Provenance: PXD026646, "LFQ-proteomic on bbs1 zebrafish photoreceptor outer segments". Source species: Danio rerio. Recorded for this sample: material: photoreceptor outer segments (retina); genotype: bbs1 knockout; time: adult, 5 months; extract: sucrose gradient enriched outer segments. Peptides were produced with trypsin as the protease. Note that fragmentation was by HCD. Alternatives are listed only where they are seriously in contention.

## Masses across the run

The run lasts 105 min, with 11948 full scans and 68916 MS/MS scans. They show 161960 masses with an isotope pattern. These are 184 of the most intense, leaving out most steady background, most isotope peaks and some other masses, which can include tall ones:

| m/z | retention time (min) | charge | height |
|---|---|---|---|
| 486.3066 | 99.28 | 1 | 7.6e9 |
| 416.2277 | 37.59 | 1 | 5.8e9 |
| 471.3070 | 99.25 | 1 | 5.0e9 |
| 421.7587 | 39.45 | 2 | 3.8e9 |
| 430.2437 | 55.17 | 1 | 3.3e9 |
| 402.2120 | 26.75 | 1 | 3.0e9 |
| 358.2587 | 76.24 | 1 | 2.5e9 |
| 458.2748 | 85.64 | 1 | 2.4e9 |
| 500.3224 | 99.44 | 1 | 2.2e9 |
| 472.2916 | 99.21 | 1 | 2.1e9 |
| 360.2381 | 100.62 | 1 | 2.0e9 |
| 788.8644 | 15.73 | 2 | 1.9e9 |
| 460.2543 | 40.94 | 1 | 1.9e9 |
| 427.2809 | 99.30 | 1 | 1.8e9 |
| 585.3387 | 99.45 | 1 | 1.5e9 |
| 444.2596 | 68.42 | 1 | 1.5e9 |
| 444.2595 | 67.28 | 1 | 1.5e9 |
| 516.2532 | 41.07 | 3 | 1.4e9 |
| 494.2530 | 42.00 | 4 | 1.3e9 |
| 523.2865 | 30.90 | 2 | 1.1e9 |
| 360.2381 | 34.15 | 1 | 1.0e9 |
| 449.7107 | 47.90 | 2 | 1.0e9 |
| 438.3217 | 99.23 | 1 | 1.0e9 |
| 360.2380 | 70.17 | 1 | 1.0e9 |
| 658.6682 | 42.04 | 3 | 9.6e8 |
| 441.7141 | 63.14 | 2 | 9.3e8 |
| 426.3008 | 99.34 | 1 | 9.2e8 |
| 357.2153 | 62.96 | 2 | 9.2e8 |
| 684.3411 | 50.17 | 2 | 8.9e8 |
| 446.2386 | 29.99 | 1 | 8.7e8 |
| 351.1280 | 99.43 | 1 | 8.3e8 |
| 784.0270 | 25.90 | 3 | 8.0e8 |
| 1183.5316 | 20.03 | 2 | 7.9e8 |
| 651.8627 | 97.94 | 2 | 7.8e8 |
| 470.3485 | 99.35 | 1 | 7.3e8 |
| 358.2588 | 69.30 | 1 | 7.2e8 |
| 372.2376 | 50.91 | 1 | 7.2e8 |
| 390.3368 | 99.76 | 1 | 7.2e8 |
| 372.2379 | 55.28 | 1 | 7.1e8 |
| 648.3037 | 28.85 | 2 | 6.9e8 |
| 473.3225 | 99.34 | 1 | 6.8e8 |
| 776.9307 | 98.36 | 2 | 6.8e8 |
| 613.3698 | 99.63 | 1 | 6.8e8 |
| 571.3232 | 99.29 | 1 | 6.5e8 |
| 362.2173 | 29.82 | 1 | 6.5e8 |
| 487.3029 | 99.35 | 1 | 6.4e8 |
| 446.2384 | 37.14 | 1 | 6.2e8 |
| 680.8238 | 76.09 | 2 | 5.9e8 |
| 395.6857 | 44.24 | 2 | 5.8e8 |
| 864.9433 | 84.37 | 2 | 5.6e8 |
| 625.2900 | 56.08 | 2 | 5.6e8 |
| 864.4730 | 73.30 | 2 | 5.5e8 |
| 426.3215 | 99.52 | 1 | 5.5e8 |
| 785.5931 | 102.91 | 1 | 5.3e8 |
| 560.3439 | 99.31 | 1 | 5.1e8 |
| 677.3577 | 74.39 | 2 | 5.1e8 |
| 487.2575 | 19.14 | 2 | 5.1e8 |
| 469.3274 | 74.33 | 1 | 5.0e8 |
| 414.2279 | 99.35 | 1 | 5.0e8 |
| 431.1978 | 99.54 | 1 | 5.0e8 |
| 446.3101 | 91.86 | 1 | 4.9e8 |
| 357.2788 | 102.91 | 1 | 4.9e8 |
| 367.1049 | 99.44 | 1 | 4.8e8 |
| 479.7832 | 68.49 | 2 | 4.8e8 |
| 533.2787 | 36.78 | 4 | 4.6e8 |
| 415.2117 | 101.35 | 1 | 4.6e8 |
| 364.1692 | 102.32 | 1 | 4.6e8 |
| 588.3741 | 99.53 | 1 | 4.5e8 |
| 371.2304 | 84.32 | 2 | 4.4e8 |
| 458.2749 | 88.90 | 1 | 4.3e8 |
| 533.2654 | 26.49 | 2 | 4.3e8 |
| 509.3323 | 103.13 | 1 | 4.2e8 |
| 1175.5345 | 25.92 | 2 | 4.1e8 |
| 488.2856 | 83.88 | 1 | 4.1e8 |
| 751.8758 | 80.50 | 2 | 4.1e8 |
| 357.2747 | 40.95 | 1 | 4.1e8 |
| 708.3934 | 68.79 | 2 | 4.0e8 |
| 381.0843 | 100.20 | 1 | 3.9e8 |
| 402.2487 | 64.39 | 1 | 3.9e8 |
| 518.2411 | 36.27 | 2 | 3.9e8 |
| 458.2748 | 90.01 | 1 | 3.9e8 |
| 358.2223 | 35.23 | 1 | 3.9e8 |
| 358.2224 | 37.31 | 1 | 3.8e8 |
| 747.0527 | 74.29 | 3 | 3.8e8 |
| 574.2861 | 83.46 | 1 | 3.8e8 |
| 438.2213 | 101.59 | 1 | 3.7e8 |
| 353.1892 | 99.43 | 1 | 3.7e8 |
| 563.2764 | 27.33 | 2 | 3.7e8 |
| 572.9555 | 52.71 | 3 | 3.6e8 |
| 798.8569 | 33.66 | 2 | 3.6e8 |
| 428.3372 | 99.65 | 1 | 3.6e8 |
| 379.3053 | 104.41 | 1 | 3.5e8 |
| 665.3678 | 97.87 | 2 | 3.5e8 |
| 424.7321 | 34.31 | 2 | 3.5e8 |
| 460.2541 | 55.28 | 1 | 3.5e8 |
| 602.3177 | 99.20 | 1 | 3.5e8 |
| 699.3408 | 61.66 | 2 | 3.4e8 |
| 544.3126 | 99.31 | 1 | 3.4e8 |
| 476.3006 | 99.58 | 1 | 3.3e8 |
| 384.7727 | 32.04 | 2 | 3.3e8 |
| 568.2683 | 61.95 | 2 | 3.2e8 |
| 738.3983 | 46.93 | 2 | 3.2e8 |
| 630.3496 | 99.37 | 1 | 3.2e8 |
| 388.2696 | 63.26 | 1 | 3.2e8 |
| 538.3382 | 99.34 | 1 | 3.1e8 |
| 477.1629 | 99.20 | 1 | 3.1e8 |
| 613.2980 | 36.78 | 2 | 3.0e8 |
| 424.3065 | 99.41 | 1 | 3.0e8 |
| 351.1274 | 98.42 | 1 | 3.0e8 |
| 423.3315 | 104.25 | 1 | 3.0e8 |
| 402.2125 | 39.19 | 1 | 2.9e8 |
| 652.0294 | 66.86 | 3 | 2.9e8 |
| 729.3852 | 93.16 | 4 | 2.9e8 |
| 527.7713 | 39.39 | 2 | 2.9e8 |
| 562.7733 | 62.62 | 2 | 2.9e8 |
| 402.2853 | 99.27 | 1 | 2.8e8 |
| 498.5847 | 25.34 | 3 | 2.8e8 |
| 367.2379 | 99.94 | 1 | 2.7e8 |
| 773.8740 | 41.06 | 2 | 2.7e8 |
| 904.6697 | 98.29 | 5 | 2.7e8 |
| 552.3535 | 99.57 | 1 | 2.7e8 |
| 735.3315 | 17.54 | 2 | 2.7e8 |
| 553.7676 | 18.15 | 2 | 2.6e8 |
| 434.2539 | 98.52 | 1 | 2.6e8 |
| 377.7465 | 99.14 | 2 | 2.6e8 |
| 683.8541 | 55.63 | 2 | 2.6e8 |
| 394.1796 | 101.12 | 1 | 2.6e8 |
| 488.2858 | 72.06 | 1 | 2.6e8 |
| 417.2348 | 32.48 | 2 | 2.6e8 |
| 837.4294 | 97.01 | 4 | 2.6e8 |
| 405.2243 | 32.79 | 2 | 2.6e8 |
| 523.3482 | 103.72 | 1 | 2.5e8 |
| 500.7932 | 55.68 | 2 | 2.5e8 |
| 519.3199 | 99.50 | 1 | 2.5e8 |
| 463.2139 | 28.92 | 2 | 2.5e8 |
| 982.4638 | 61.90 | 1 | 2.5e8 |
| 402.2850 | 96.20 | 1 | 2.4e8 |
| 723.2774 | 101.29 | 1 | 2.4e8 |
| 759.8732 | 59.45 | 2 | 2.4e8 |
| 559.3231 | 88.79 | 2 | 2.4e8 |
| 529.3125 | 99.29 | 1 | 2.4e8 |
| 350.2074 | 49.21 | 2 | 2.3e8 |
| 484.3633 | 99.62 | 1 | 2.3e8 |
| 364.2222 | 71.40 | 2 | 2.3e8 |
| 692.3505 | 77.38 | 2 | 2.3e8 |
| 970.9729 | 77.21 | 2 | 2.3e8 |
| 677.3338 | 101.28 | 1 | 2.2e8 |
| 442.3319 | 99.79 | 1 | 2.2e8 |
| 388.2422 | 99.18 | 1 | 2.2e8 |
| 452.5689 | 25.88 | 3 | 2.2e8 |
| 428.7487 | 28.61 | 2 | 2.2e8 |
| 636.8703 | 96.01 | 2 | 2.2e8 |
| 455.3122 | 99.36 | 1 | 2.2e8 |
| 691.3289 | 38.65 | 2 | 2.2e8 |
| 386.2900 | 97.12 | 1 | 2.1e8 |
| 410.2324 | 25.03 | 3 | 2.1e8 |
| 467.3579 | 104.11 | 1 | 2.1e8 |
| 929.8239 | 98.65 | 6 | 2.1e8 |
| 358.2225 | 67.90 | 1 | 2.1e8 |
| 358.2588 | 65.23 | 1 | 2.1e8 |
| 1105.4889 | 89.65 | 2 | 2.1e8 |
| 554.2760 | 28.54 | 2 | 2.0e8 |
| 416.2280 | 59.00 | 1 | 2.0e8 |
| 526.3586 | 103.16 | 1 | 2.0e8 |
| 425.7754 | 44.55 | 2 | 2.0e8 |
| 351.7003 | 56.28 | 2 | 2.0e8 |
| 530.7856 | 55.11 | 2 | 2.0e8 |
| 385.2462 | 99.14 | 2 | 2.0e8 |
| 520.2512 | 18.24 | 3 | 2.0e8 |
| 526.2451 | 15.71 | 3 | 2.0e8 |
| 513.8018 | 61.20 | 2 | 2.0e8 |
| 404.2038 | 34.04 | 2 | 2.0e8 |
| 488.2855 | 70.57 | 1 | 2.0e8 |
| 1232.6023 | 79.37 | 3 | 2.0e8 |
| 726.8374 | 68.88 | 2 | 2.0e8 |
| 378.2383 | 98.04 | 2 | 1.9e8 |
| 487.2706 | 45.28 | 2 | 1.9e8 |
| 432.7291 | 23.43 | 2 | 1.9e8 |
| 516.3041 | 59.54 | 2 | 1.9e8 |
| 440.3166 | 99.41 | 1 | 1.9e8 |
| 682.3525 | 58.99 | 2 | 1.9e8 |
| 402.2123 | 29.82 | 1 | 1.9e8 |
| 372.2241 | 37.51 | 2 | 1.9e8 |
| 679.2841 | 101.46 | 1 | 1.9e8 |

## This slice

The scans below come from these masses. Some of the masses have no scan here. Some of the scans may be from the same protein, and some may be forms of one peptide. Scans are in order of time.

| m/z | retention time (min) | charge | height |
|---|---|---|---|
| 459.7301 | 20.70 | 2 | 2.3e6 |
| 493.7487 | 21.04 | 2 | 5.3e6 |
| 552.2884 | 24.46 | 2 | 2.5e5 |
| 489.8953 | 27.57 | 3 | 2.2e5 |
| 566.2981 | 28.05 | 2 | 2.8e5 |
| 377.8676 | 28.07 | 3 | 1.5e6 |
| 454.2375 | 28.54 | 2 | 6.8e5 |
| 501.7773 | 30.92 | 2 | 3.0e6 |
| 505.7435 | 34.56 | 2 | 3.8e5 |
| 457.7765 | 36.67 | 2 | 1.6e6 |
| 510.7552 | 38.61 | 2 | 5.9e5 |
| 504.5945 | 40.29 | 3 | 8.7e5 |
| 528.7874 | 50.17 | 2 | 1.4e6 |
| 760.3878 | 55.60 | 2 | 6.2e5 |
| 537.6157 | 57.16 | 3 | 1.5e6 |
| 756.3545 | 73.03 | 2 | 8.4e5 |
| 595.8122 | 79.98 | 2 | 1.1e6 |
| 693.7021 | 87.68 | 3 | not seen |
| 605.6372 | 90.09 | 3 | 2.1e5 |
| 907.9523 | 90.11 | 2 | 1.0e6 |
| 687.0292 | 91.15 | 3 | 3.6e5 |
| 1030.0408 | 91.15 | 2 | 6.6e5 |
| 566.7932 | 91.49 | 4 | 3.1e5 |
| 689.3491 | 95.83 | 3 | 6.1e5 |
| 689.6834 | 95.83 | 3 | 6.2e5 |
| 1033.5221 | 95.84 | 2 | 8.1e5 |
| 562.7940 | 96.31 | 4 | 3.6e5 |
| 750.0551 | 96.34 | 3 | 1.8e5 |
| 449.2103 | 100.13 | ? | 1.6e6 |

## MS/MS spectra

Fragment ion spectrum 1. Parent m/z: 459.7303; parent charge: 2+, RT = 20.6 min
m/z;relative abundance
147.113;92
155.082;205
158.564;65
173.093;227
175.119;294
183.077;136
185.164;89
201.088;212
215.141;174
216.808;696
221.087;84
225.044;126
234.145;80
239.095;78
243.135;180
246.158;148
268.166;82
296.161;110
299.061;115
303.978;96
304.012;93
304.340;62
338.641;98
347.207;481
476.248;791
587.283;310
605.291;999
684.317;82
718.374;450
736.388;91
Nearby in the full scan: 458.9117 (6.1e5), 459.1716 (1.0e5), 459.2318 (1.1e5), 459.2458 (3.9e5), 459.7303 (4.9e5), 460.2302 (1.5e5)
Peak assignments:
173.093  a2
175.119  y1
183.077  b2-H2O
201.088  b2
215.141  internal LE-CO
243.135  internal LE
246.158  y2
296.161  b3-H2O
347.207  y3
476.248  y4
587.283  y5-H2O
605.291  y5
718.374  y6
Plausible peptides:
- EALEETAR, probability 99%

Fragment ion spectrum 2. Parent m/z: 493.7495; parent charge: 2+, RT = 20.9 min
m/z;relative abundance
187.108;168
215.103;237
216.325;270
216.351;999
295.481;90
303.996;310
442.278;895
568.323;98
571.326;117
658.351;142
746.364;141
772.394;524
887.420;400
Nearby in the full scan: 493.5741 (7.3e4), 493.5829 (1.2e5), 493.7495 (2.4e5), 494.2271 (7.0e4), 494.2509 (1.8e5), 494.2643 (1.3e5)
Peak assignments:
187.108  a2
215.103  b2
442.278  y4
571.326  y5
658.351  y6
772.394  y7
887.420  y8
Plausible peptides:
- VDNSEPIGR, probability 99%

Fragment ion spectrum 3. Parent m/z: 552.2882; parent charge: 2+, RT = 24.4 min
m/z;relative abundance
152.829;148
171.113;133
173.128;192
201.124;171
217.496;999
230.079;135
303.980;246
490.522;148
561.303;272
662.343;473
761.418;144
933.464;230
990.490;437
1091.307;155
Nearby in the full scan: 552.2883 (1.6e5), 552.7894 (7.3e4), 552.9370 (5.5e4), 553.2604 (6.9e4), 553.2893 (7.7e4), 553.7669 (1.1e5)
Peak assignments:
171.113  b2
173.128  internal VT-CO
201.124  internal VT
230.079  internal GGD
561.303  y7
662.343  y8
761.418  y9
933.464  y11
990.490  y12
Plausible peptides:
- IGGDVTGGGSGVK, probability 90%

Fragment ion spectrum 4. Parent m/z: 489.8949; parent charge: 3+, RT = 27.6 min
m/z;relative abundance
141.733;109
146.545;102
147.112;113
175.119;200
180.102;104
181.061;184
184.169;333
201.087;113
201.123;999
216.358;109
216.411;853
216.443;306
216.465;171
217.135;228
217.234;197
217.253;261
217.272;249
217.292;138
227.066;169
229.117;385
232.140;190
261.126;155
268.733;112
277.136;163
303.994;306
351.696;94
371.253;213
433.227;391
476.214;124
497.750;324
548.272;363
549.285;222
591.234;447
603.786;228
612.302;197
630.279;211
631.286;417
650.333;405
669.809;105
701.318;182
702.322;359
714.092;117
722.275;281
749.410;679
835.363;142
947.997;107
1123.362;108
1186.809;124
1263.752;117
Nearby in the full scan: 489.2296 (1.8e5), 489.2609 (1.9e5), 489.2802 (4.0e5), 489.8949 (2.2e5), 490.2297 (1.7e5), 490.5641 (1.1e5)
Peak assignments:
175.119  y1
227.066  b2-H2O
351.696  y5²⁺
433.227  y6²⁺
497.750  y7²⁺
548.272  y8²⁺
603.786  y9-NH3²⁺
612.302  y9²⁺
669.809  y10²⁺
Plausible peptides:
- EDQTEYIEERR, probability 99%

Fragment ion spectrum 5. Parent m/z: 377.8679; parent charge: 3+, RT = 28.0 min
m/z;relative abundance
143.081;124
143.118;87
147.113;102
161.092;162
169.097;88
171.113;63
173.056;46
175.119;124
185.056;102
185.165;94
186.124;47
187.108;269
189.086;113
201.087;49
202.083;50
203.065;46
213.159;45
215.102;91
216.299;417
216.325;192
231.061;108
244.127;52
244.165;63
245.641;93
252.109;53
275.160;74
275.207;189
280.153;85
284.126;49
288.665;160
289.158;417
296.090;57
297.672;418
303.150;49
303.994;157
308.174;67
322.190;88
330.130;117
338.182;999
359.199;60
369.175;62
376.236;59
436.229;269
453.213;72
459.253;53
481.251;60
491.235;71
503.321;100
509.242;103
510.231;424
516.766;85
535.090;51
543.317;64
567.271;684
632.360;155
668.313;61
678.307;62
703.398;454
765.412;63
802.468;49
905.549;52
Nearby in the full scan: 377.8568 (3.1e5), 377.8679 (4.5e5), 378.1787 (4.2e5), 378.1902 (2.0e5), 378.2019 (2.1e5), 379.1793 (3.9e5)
Peak assignments:
147.113  y1
187.108  a2
215.102  b2
275.207  y2
308.174  y5-NH3²⁺
330.130  b3
459.253  y8²⁺
503.321  y4
516.766  y9²⁺
632.360  y5
703.398  y6
802.468  y7
Plausible peptides:
- VDDVAELDKK, probability 99%

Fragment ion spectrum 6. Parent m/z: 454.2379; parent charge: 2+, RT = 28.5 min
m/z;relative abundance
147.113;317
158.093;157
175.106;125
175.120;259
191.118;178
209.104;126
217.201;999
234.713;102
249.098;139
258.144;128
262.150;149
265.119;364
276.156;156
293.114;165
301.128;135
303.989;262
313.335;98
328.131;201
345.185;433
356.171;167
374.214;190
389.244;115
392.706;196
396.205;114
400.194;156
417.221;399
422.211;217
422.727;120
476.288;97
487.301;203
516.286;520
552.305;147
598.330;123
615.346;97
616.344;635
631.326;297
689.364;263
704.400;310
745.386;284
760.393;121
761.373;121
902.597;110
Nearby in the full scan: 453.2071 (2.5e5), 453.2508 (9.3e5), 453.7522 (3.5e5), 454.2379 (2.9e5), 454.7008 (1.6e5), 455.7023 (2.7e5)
Peak assignments:
147.113  y1
191.118  a2
258.144  y2-H2O
276.156  y2
345.185  y5²⁺
356.171  b3
389.244  y3
552.305  y4
689.364  y5
760.393  y6
761.373  b6
Plausible peptides:
- FAHYLEK, probability 99%

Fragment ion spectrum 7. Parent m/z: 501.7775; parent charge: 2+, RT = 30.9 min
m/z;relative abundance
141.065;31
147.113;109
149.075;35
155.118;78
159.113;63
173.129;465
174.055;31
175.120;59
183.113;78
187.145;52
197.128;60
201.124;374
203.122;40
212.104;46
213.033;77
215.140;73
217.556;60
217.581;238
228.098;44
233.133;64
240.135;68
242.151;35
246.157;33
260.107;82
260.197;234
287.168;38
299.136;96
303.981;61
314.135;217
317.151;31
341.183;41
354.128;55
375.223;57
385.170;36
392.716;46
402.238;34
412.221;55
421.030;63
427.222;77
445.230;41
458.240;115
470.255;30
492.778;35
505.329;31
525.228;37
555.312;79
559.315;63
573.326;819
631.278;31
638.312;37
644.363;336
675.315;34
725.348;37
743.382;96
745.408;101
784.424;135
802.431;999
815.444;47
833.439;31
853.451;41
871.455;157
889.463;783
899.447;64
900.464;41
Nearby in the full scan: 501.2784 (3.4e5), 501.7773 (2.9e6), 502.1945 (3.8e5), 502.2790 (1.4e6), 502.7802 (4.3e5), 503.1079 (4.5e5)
Peak assignments:
147.113  y1
173.129  a2
183.113  b2-H2O
201.124  b2
240.135  b3-H2O
260.197  y2
287.168  y5²⁺
314.135  internal PTD
341.183  b4-H2O
375.223  y3
385.170  internal APTD
392.716  y8-H2O²⁺
412.221  b5-H2O
427.222  internal PTDL
445.230  y9²⁺
492.778  p-H2O²⁺
555.312  y5-H2O
573.326  y5
644.363  y6
725.348  b8-H2O
745.408  y7
784.424  y8-H2O
802.431  y8
871.455  y9-H2O
889.463  y9
Plausible peptides:
- LSGTAPTDLK, probability 99%

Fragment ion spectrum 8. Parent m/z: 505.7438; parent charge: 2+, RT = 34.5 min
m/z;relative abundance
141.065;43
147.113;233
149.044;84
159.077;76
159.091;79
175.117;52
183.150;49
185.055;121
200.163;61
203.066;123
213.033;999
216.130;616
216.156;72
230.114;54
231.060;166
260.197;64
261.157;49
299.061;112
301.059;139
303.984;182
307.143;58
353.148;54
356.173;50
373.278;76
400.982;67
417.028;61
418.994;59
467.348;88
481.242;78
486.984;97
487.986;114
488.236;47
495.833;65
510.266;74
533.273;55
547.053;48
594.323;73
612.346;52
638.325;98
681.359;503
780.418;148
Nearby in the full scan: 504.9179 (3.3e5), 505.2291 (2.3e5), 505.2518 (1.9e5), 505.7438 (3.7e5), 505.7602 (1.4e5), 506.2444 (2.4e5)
Peak assignments:
147.113  y1
203.066  a2
231.060  b2
481.242  y4
594.323  y5
681.359  y6
780.418  y7
Plausible peptides:
- DDVSLNGYK, probability 90%

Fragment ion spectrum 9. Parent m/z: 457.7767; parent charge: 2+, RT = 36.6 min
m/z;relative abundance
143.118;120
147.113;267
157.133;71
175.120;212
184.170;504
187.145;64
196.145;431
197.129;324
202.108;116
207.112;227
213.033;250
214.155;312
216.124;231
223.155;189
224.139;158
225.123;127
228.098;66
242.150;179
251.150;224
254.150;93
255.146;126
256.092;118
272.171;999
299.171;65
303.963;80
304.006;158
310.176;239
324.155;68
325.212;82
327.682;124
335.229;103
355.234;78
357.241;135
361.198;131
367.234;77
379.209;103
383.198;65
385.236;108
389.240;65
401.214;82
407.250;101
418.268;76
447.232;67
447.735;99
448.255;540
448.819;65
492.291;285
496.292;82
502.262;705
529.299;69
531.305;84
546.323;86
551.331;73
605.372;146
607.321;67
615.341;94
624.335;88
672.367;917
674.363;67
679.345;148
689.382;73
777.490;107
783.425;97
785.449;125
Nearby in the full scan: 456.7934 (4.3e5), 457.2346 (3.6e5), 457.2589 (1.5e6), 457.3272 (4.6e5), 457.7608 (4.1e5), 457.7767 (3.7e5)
Peak assignments:
147.113  y1
223.155  a2
251.150  b2
310.176  y2
361.198  b3-H2O
379.209  b3
389.240  y6²⁺
492.291  b4
605.372  b5
777.490  y6
Plausible peptides:
- HLQIIYK, probability 98%

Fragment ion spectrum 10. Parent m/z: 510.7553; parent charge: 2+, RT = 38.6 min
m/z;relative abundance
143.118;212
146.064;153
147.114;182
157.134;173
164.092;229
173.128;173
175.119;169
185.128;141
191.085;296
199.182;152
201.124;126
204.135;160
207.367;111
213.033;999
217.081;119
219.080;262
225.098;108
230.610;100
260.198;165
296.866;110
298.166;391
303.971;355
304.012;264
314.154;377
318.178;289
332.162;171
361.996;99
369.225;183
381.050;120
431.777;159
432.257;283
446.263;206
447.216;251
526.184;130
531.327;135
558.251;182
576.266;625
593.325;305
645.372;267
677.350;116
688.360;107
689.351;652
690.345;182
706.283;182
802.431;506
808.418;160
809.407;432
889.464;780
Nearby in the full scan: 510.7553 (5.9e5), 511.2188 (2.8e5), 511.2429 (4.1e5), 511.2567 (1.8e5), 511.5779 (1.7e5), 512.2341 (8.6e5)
Peak assignments:
147.114  y1
191.085  a2
204.135  y2
219.080  b2
314.154  b3-H2O
318.178  y4
332.162  b3
447.216  y5
558.251  y6-H2O
576.266  y6
689.351  y7
802.431  y8
889.464  y9
Plausible peptides:
- MSLIEEGGGK, probability 99%

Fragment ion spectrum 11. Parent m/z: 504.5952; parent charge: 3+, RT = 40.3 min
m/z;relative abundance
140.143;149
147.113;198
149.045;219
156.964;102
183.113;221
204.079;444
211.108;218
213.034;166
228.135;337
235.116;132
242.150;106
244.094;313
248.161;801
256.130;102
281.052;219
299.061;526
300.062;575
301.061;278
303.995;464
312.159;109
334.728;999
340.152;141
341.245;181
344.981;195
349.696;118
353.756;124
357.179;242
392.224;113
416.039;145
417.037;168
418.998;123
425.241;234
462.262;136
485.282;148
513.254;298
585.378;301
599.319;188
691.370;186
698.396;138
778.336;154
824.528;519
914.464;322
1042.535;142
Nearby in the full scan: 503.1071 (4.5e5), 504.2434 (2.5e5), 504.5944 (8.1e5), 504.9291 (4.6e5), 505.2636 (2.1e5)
Peak assignments:
147.113  y1
211.108  b2-NH3
228.135  b2
248.161  y2
340.152  b3-NH3
349.696  y6²⁺
357.179  b3
462.262  y4
513.254  y9-NH3²⁺
599.319  y5
698.396  y6
914.464  y8
1042.535  y9
Plausible peptides:
- LNELQTDVHVDTK, probability 99%

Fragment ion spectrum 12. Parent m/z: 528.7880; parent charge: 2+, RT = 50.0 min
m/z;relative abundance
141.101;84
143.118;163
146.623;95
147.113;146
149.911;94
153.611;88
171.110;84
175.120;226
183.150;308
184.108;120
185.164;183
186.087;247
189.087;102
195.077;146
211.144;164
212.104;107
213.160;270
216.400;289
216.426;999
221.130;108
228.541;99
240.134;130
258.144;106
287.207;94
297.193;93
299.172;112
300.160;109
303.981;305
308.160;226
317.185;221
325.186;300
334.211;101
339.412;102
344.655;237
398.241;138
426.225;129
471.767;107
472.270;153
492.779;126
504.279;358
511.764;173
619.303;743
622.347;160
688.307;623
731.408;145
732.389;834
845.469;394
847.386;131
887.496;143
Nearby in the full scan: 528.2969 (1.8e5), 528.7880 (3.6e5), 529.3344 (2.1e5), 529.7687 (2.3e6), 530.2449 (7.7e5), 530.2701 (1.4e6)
Peak assignments:
175.120  y1
184.108  a2
195.077  b2-NH3
212.104  b2
297.193  a3
308.160  b3-NH3
325.186  b3
471.767  y8²⁺
504.279  y4
619.303  y5
732.389  y6
845.469  y7
Plausible peptides:
- NPLIDTVER, probability 99%

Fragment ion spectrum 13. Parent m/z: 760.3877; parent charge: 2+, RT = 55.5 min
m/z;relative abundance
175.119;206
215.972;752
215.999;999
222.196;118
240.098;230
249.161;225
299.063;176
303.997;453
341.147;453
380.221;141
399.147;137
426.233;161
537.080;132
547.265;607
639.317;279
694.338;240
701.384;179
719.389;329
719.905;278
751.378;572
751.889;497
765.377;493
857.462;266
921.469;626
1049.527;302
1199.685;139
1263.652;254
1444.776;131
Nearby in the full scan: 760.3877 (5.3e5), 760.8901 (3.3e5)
Peak assignments:
175.119  y1
240.098  b2-NH3
341.147  b3-NH3
547.265  y4
639.317  b6-NH3
694.338  y5
751.378  p-H2O²⁺
751.889  p-NH3²⁺
765.377  y6
857.462  y8-CH4SO
921.469  y8
1049.527  y9
1263.652  y11
Plausible peptides:
- QQTLQGVAFPM[Oxidation]QR, probability 99%

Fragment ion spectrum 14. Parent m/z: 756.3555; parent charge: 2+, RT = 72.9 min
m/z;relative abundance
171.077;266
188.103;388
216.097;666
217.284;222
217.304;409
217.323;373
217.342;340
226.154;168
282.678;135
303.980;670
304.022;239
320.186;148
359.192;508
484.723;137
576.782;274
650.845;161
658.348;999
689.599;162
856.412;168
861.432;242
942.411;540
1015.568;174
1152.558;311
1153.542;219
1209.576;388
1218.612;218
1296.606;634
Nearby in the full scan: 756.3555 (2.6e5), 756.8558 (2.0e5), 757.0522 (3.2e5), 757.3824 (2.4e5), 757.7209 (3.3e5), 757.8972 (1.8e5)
Peak assignments:
188.103  a2
216.097  b2
359.192  y3
576.782  y10²⁺
942.411  y8
1152.558  y10
1209.576  y11
1296.606  y12
Plausible peptides:
- NTSGPLSFDSFPDK, probability 90%

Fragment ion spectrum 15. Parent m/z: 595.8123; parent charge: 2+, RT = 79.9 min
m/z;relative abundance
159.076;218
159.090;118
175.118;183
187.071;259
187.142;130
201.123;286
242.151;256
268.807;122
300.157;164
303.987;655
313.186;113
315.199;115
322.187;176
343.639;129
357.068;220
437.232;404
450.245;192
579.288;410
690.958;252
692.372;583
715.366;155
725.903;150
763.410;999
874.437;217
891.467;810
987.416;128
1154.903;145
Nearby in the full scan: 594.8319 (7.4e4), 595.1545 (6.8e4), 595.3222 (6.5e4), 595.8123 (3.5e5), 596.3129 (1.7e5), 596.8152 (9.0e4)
Peak assignments:
159.076  a2
175.118  y1
187.071  b2
242.151  internal IQ
300.157  b3
313.186  internal AIQ
322.187  y2
437.232  y7-H2O²⁺
450.245  y3
579.288  y4
692.372  y5
763.410  y6
874.437  y7-NH3
891.467  y7
Plausible peptides:
- DAIQALEQFR, probability 99%

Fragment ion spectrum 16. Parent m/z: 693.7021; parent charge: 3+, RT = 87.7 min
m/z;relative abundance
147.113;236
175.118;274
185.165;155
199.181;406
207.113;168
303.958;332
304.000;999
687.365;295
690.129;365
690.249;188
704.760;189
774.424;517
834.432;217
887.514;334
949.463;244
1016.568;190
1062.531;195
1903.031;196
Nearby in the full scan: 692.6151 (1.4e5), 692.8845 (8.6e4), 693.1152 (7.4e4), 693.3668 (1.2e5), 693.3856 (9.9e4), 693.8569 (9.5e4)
Peak assignments:
147.113  y1
687.365  y6
774.424  b6
834.432  y7
887.514  b7
949.463  y8
1062.531  y9
Plausible peptides:
- RINYVQLEIDFPNESIK with an M+1 precursor, probability 90%

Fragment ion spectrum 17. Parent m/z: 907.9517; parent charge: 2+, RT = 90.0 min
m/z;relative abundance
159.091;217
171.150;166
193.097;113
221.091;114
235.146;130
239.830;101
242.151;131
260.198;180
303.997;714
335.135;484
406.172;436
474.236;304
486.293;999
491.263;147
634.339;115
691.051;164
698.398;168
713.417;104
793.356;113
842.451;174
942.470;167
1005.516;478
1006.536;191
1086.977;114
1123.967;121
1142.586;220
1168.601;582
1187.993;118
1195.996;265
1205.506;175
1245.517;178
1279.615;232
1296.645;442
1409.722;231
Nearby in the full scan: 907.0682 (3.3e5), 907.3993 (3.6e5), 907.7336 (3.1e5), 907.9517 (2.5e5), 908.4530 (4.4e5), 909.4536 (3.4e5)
Peak assignments:
193.097  a2
221.091  b2
242.151  internal LQ
260.198  y2
335.135  b3
406.172  b4
486.293  y4
713.417  y6
793.356  b7-NH3
842.451  y7
1005.516  y8
1168.601  y9
1279.615  y10-NH3
1296.645  y10
1409.722  y11
Plausible peptides:
- GYNALQYYENLPELK, probability 99%

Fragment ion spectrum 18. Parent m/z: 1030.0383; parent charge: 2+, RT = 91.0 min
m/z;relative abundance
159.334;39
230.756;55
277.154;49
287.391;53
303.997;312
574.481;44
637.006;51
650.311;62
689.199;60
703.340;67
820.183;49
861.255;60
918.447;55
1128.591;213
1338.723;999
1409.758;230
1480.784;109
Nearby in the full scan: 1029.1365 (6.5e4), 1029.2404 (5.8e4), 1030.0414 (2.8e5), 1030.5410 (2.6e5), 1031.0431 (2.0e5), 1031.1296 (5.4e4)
Peak assignments:
277.154  b2
650.311  b6
703.340  b7-H2O
918.447  y8
1128.591  y10
1338.723  y12
1409.758  y13
1480.784  y14
Plausible peptides:
- YLSSQAAPLPLTAAEEELR, probability 90%

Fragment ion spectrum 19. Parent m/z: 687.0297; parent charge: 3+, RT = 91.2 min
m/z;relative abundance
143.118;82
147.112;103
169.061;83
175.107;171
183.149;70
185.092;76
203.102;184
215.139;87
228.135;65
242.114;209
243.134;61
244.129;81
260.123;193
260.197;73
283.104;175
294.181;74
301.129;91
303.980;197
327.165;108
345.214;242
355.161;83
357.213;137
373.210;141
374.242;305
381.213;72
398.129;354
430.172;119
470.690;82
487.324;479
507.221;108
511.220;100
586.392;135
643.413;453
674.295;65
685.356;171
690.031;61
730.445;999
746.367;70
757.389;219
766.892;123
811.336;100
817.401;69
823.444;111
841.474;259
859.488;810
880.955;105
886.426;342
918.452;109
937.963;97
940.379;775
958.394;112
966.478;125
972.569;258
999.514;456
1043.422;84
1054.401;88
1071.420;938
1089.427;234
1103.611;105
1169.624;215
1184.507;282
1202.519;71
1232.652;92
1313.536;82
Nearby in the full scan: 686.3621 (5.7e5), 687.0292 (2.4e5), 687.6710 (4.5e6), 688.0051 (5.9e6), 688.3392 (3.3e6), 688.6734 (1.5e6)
Peak assignments:
147.112  y1
242.114  b3-H2O
260.123  b3
260.197  y2
357.213  y3-NH3
374.242  y3
487.324  y4
586.392  y5
Plausible peptides:
- TGTPAASLAASSTPC[Carbamidomethyl]VVLNLK with an M+1 precursor, probability 85%
Probably co-isolated: TTGIIETQFSFK (2+, m/z 686.36): b2 203.102, y2 294.181, b4 373.210, y3 381.213, y6 757.389, y7 886.426, y8 999.514, y10 1169.624

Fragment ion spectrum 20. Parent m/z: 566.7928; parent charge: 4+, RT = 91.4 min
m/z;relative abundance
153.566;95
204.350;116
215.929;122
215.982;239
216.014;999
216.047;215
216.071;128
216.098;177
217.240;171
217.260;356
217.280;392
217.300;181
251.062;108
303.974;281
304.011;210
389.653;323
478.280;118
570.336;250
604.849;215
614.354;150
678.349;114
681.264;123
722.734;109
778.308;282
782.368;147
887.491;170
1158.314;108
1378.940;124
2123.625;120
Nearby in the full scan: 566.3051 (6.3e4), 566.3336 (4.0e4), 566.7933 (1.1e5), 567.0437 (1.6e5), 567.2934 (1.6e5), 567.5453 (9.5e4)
Peak assignments:
389.653  y6²⁺
478.280  b8²⁺
570.336  b10²⁺
604.849  b11-H2O²⁺
681.264  y5
778.308  y6
Plausible peptides:
- INLIHLNHIASLFPEDM[Oxidation]DR, probability 60%

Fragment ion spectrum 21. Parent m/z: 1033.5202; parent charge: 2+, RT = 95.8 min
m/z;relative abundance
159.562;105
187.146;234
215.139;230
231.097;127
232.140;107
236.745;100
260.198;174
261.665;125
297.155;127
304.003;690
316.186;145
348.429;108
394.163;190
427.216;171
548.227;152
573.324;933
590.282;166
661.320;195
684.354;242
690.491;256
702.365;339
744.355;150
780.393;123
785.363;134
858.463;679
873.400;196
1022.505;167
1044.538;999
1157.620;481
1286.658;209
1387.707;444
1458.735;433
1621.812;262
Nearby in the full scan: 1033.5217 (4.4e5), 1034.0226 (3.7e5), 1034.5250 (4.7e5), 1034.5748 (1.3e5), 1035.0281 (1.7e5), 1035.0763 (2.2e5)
Peak assignments:
187.146  a2
215.139  b2
231.097  internal TE
260.198  y2
316.186  b3
394.163  internal TEY
427.216  b4-H2O
573.324  y5
590.282  b5-H2O
661.320  b6-H2O
684.354  y6-H2O
702.365  y6
858.463  y8
1022.505  b9
1044.538  y9
1157.620  y10
1286.658  y11
1387.707  y12
1458.735  y13
1621.812  y14
Plausible peptides:
- TITEYATEIWGVEPTDLK, probability 99%

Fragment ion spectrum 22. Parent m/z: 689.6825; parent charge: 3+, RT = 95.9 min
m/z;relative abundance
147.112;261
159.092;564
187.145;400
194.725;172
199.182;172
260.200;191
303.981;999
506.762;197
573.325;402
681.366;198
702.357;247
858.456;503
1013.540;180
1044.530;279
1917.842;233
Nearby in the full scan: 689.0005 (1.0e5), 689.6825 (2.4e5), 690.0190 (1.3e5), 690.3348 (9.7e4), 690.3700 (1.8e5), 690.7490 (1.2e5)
Peak assignments:
147.112  y1
159.092  imm. W
187.145  a2
260.200  y2
573.325  y5
702.357  y6
858.456  y8
1044.530  y9
Plausible peptides:
- TITEYATEIWGVEPTDLK with an M+1 precursor, probability 90%

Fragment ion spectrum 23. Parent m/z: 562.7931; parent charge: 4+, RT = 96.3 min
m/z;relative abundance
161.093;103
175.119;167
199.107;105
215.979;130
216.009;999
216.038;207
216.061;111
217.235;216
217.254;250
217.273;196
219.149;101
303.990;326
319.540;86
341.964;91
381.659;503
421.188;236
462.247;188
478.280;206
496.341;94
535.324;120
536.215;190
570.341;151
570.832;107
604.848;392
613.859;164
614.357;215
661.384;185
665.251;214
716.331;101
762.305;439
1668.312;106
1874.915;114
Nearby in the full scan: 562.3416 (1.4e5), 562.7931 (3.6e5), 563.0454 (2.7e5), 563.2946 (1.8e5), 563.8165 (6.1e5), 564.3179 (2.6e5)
Peak assignments:
175.119  y1
381.659  y6²⁺
421.188  y3
478.280  b8²⁺
536.215  y4
570.341  b10²⁺
604.848  b11-H2O²⁺
613.859  b11²⁺
614.357  b11²⁺ iso1
661.384  b12-H2O²⁺
665.251  y5
762.305  y6
Plausible peptides:
- INLIHLNHIASLFPEDMDR, probability 90%

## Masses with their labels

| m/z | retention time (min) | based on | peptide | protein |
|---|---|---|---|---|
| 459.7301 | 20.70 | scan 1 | EALEETAR | pygl |
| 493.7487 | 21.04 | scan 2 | VDNSEPIGR | hsp90aa1.2 |
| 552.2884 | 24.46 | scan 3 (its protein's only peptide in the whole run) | IGGDVTGGGSGVK | ythdf1 (rests on one peptide) |
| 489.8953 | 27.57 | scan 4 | EDQTEYIEERR | hsp90aa1.2 |
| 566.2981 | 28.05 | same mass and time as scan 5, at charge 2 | VDDVAELDKK | pygl (or a close relative) |
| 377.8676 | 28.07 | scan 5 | VDDVAELDKK | pygl (or a close relative) |
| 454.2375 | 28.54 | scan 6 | FAHYLEK | pygl |
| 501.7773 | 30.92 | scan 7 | LSGTAPTDLK | twf1b |
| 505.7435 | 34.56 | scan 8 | DDVSLNGYK | twf1b |
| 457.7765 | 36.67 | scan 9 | HLQIIYK | pygl |
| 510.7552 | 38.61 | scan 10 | MSLIEEGGGK | pygl |
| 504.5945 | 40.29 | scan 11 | LNELQTDVHVDTK | twf1b |
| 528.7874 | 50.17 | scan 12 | NPLIDTVER | twf1b |
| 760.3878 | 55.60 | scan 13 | QQTLQGVAFPM[Oxidation]QR | twf1b |
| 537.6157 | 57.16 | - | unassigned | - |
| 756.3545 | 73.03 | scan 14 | NTSGPLSFDSFPDK | pygl |
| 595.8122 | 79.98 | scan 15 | DAIQALEQFR | twf1b |
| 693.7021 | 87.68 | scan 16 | RINYVQLEIDFPNESIK with an M+1 precursor | twf1b |
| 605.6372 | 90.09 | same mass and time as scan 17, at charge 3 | GYNALQYYENLPELK | a variant or close relative of pygl |
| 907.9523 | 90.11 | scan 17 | GYNALQYYENLPELK | a variant or close relative of pygl |
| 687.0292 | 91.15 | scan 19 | TGTPAASLAASSTPC[Carbamidomethyl]VVLNLK with an M+1 precursor | - |
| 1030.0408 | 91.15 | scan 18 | YLSSQAAPLPLTAAEEELR | twf1b |
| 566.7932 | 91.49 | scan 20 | INLIHLNHIASLFPEDM[Oxidation]DR (uncertain) | pygl, if the peptide is right |
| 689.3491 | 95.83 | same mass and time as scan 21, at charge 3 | TITEYATEIWGVEPTDLK | pygl |
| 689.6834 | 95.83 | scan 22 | TITEYATEIWGVEPTDLK with an M+1 precursor | pygl |
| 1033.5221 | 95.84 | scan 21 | TITEYATEIWGVEPTDLK | pygl |
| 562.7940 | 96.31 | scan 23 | INLIHLNHIASLFPEDMDR | pygl |
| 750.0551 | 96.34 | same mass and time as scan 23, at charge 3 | INLIHLNHIASLFPEDMDR | pygl |
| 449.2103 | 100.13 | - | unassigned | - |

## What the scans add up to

- Scans 1, 5, 6, 9, 10, 14, 17, 21, 22 and 23: 9 peptides of Glycogen phosphorylase, liver form isoform X2 (pygl, A0AC58H0W7) or of its close relatives. Scan 20 may belong here too.
- Scans 2 and 4: 2 peptides of Heat shock protein 90, alpha (cytosolic), class A member 1, Tandem duplicate 2 (hsp90aa1.2, Q5RG12). These scans cover residues 172-180 and 190-200 of its 734 residues.
- Scans 7, 8, 11, 12, 13, 15, 16 and 18: 8 peptides of Twinfilin-1 (twf1b, Q6DKF4). These scans cover residues 127-135, 137-155, 159-194, 197-223 and 277-285 of its 349 residues.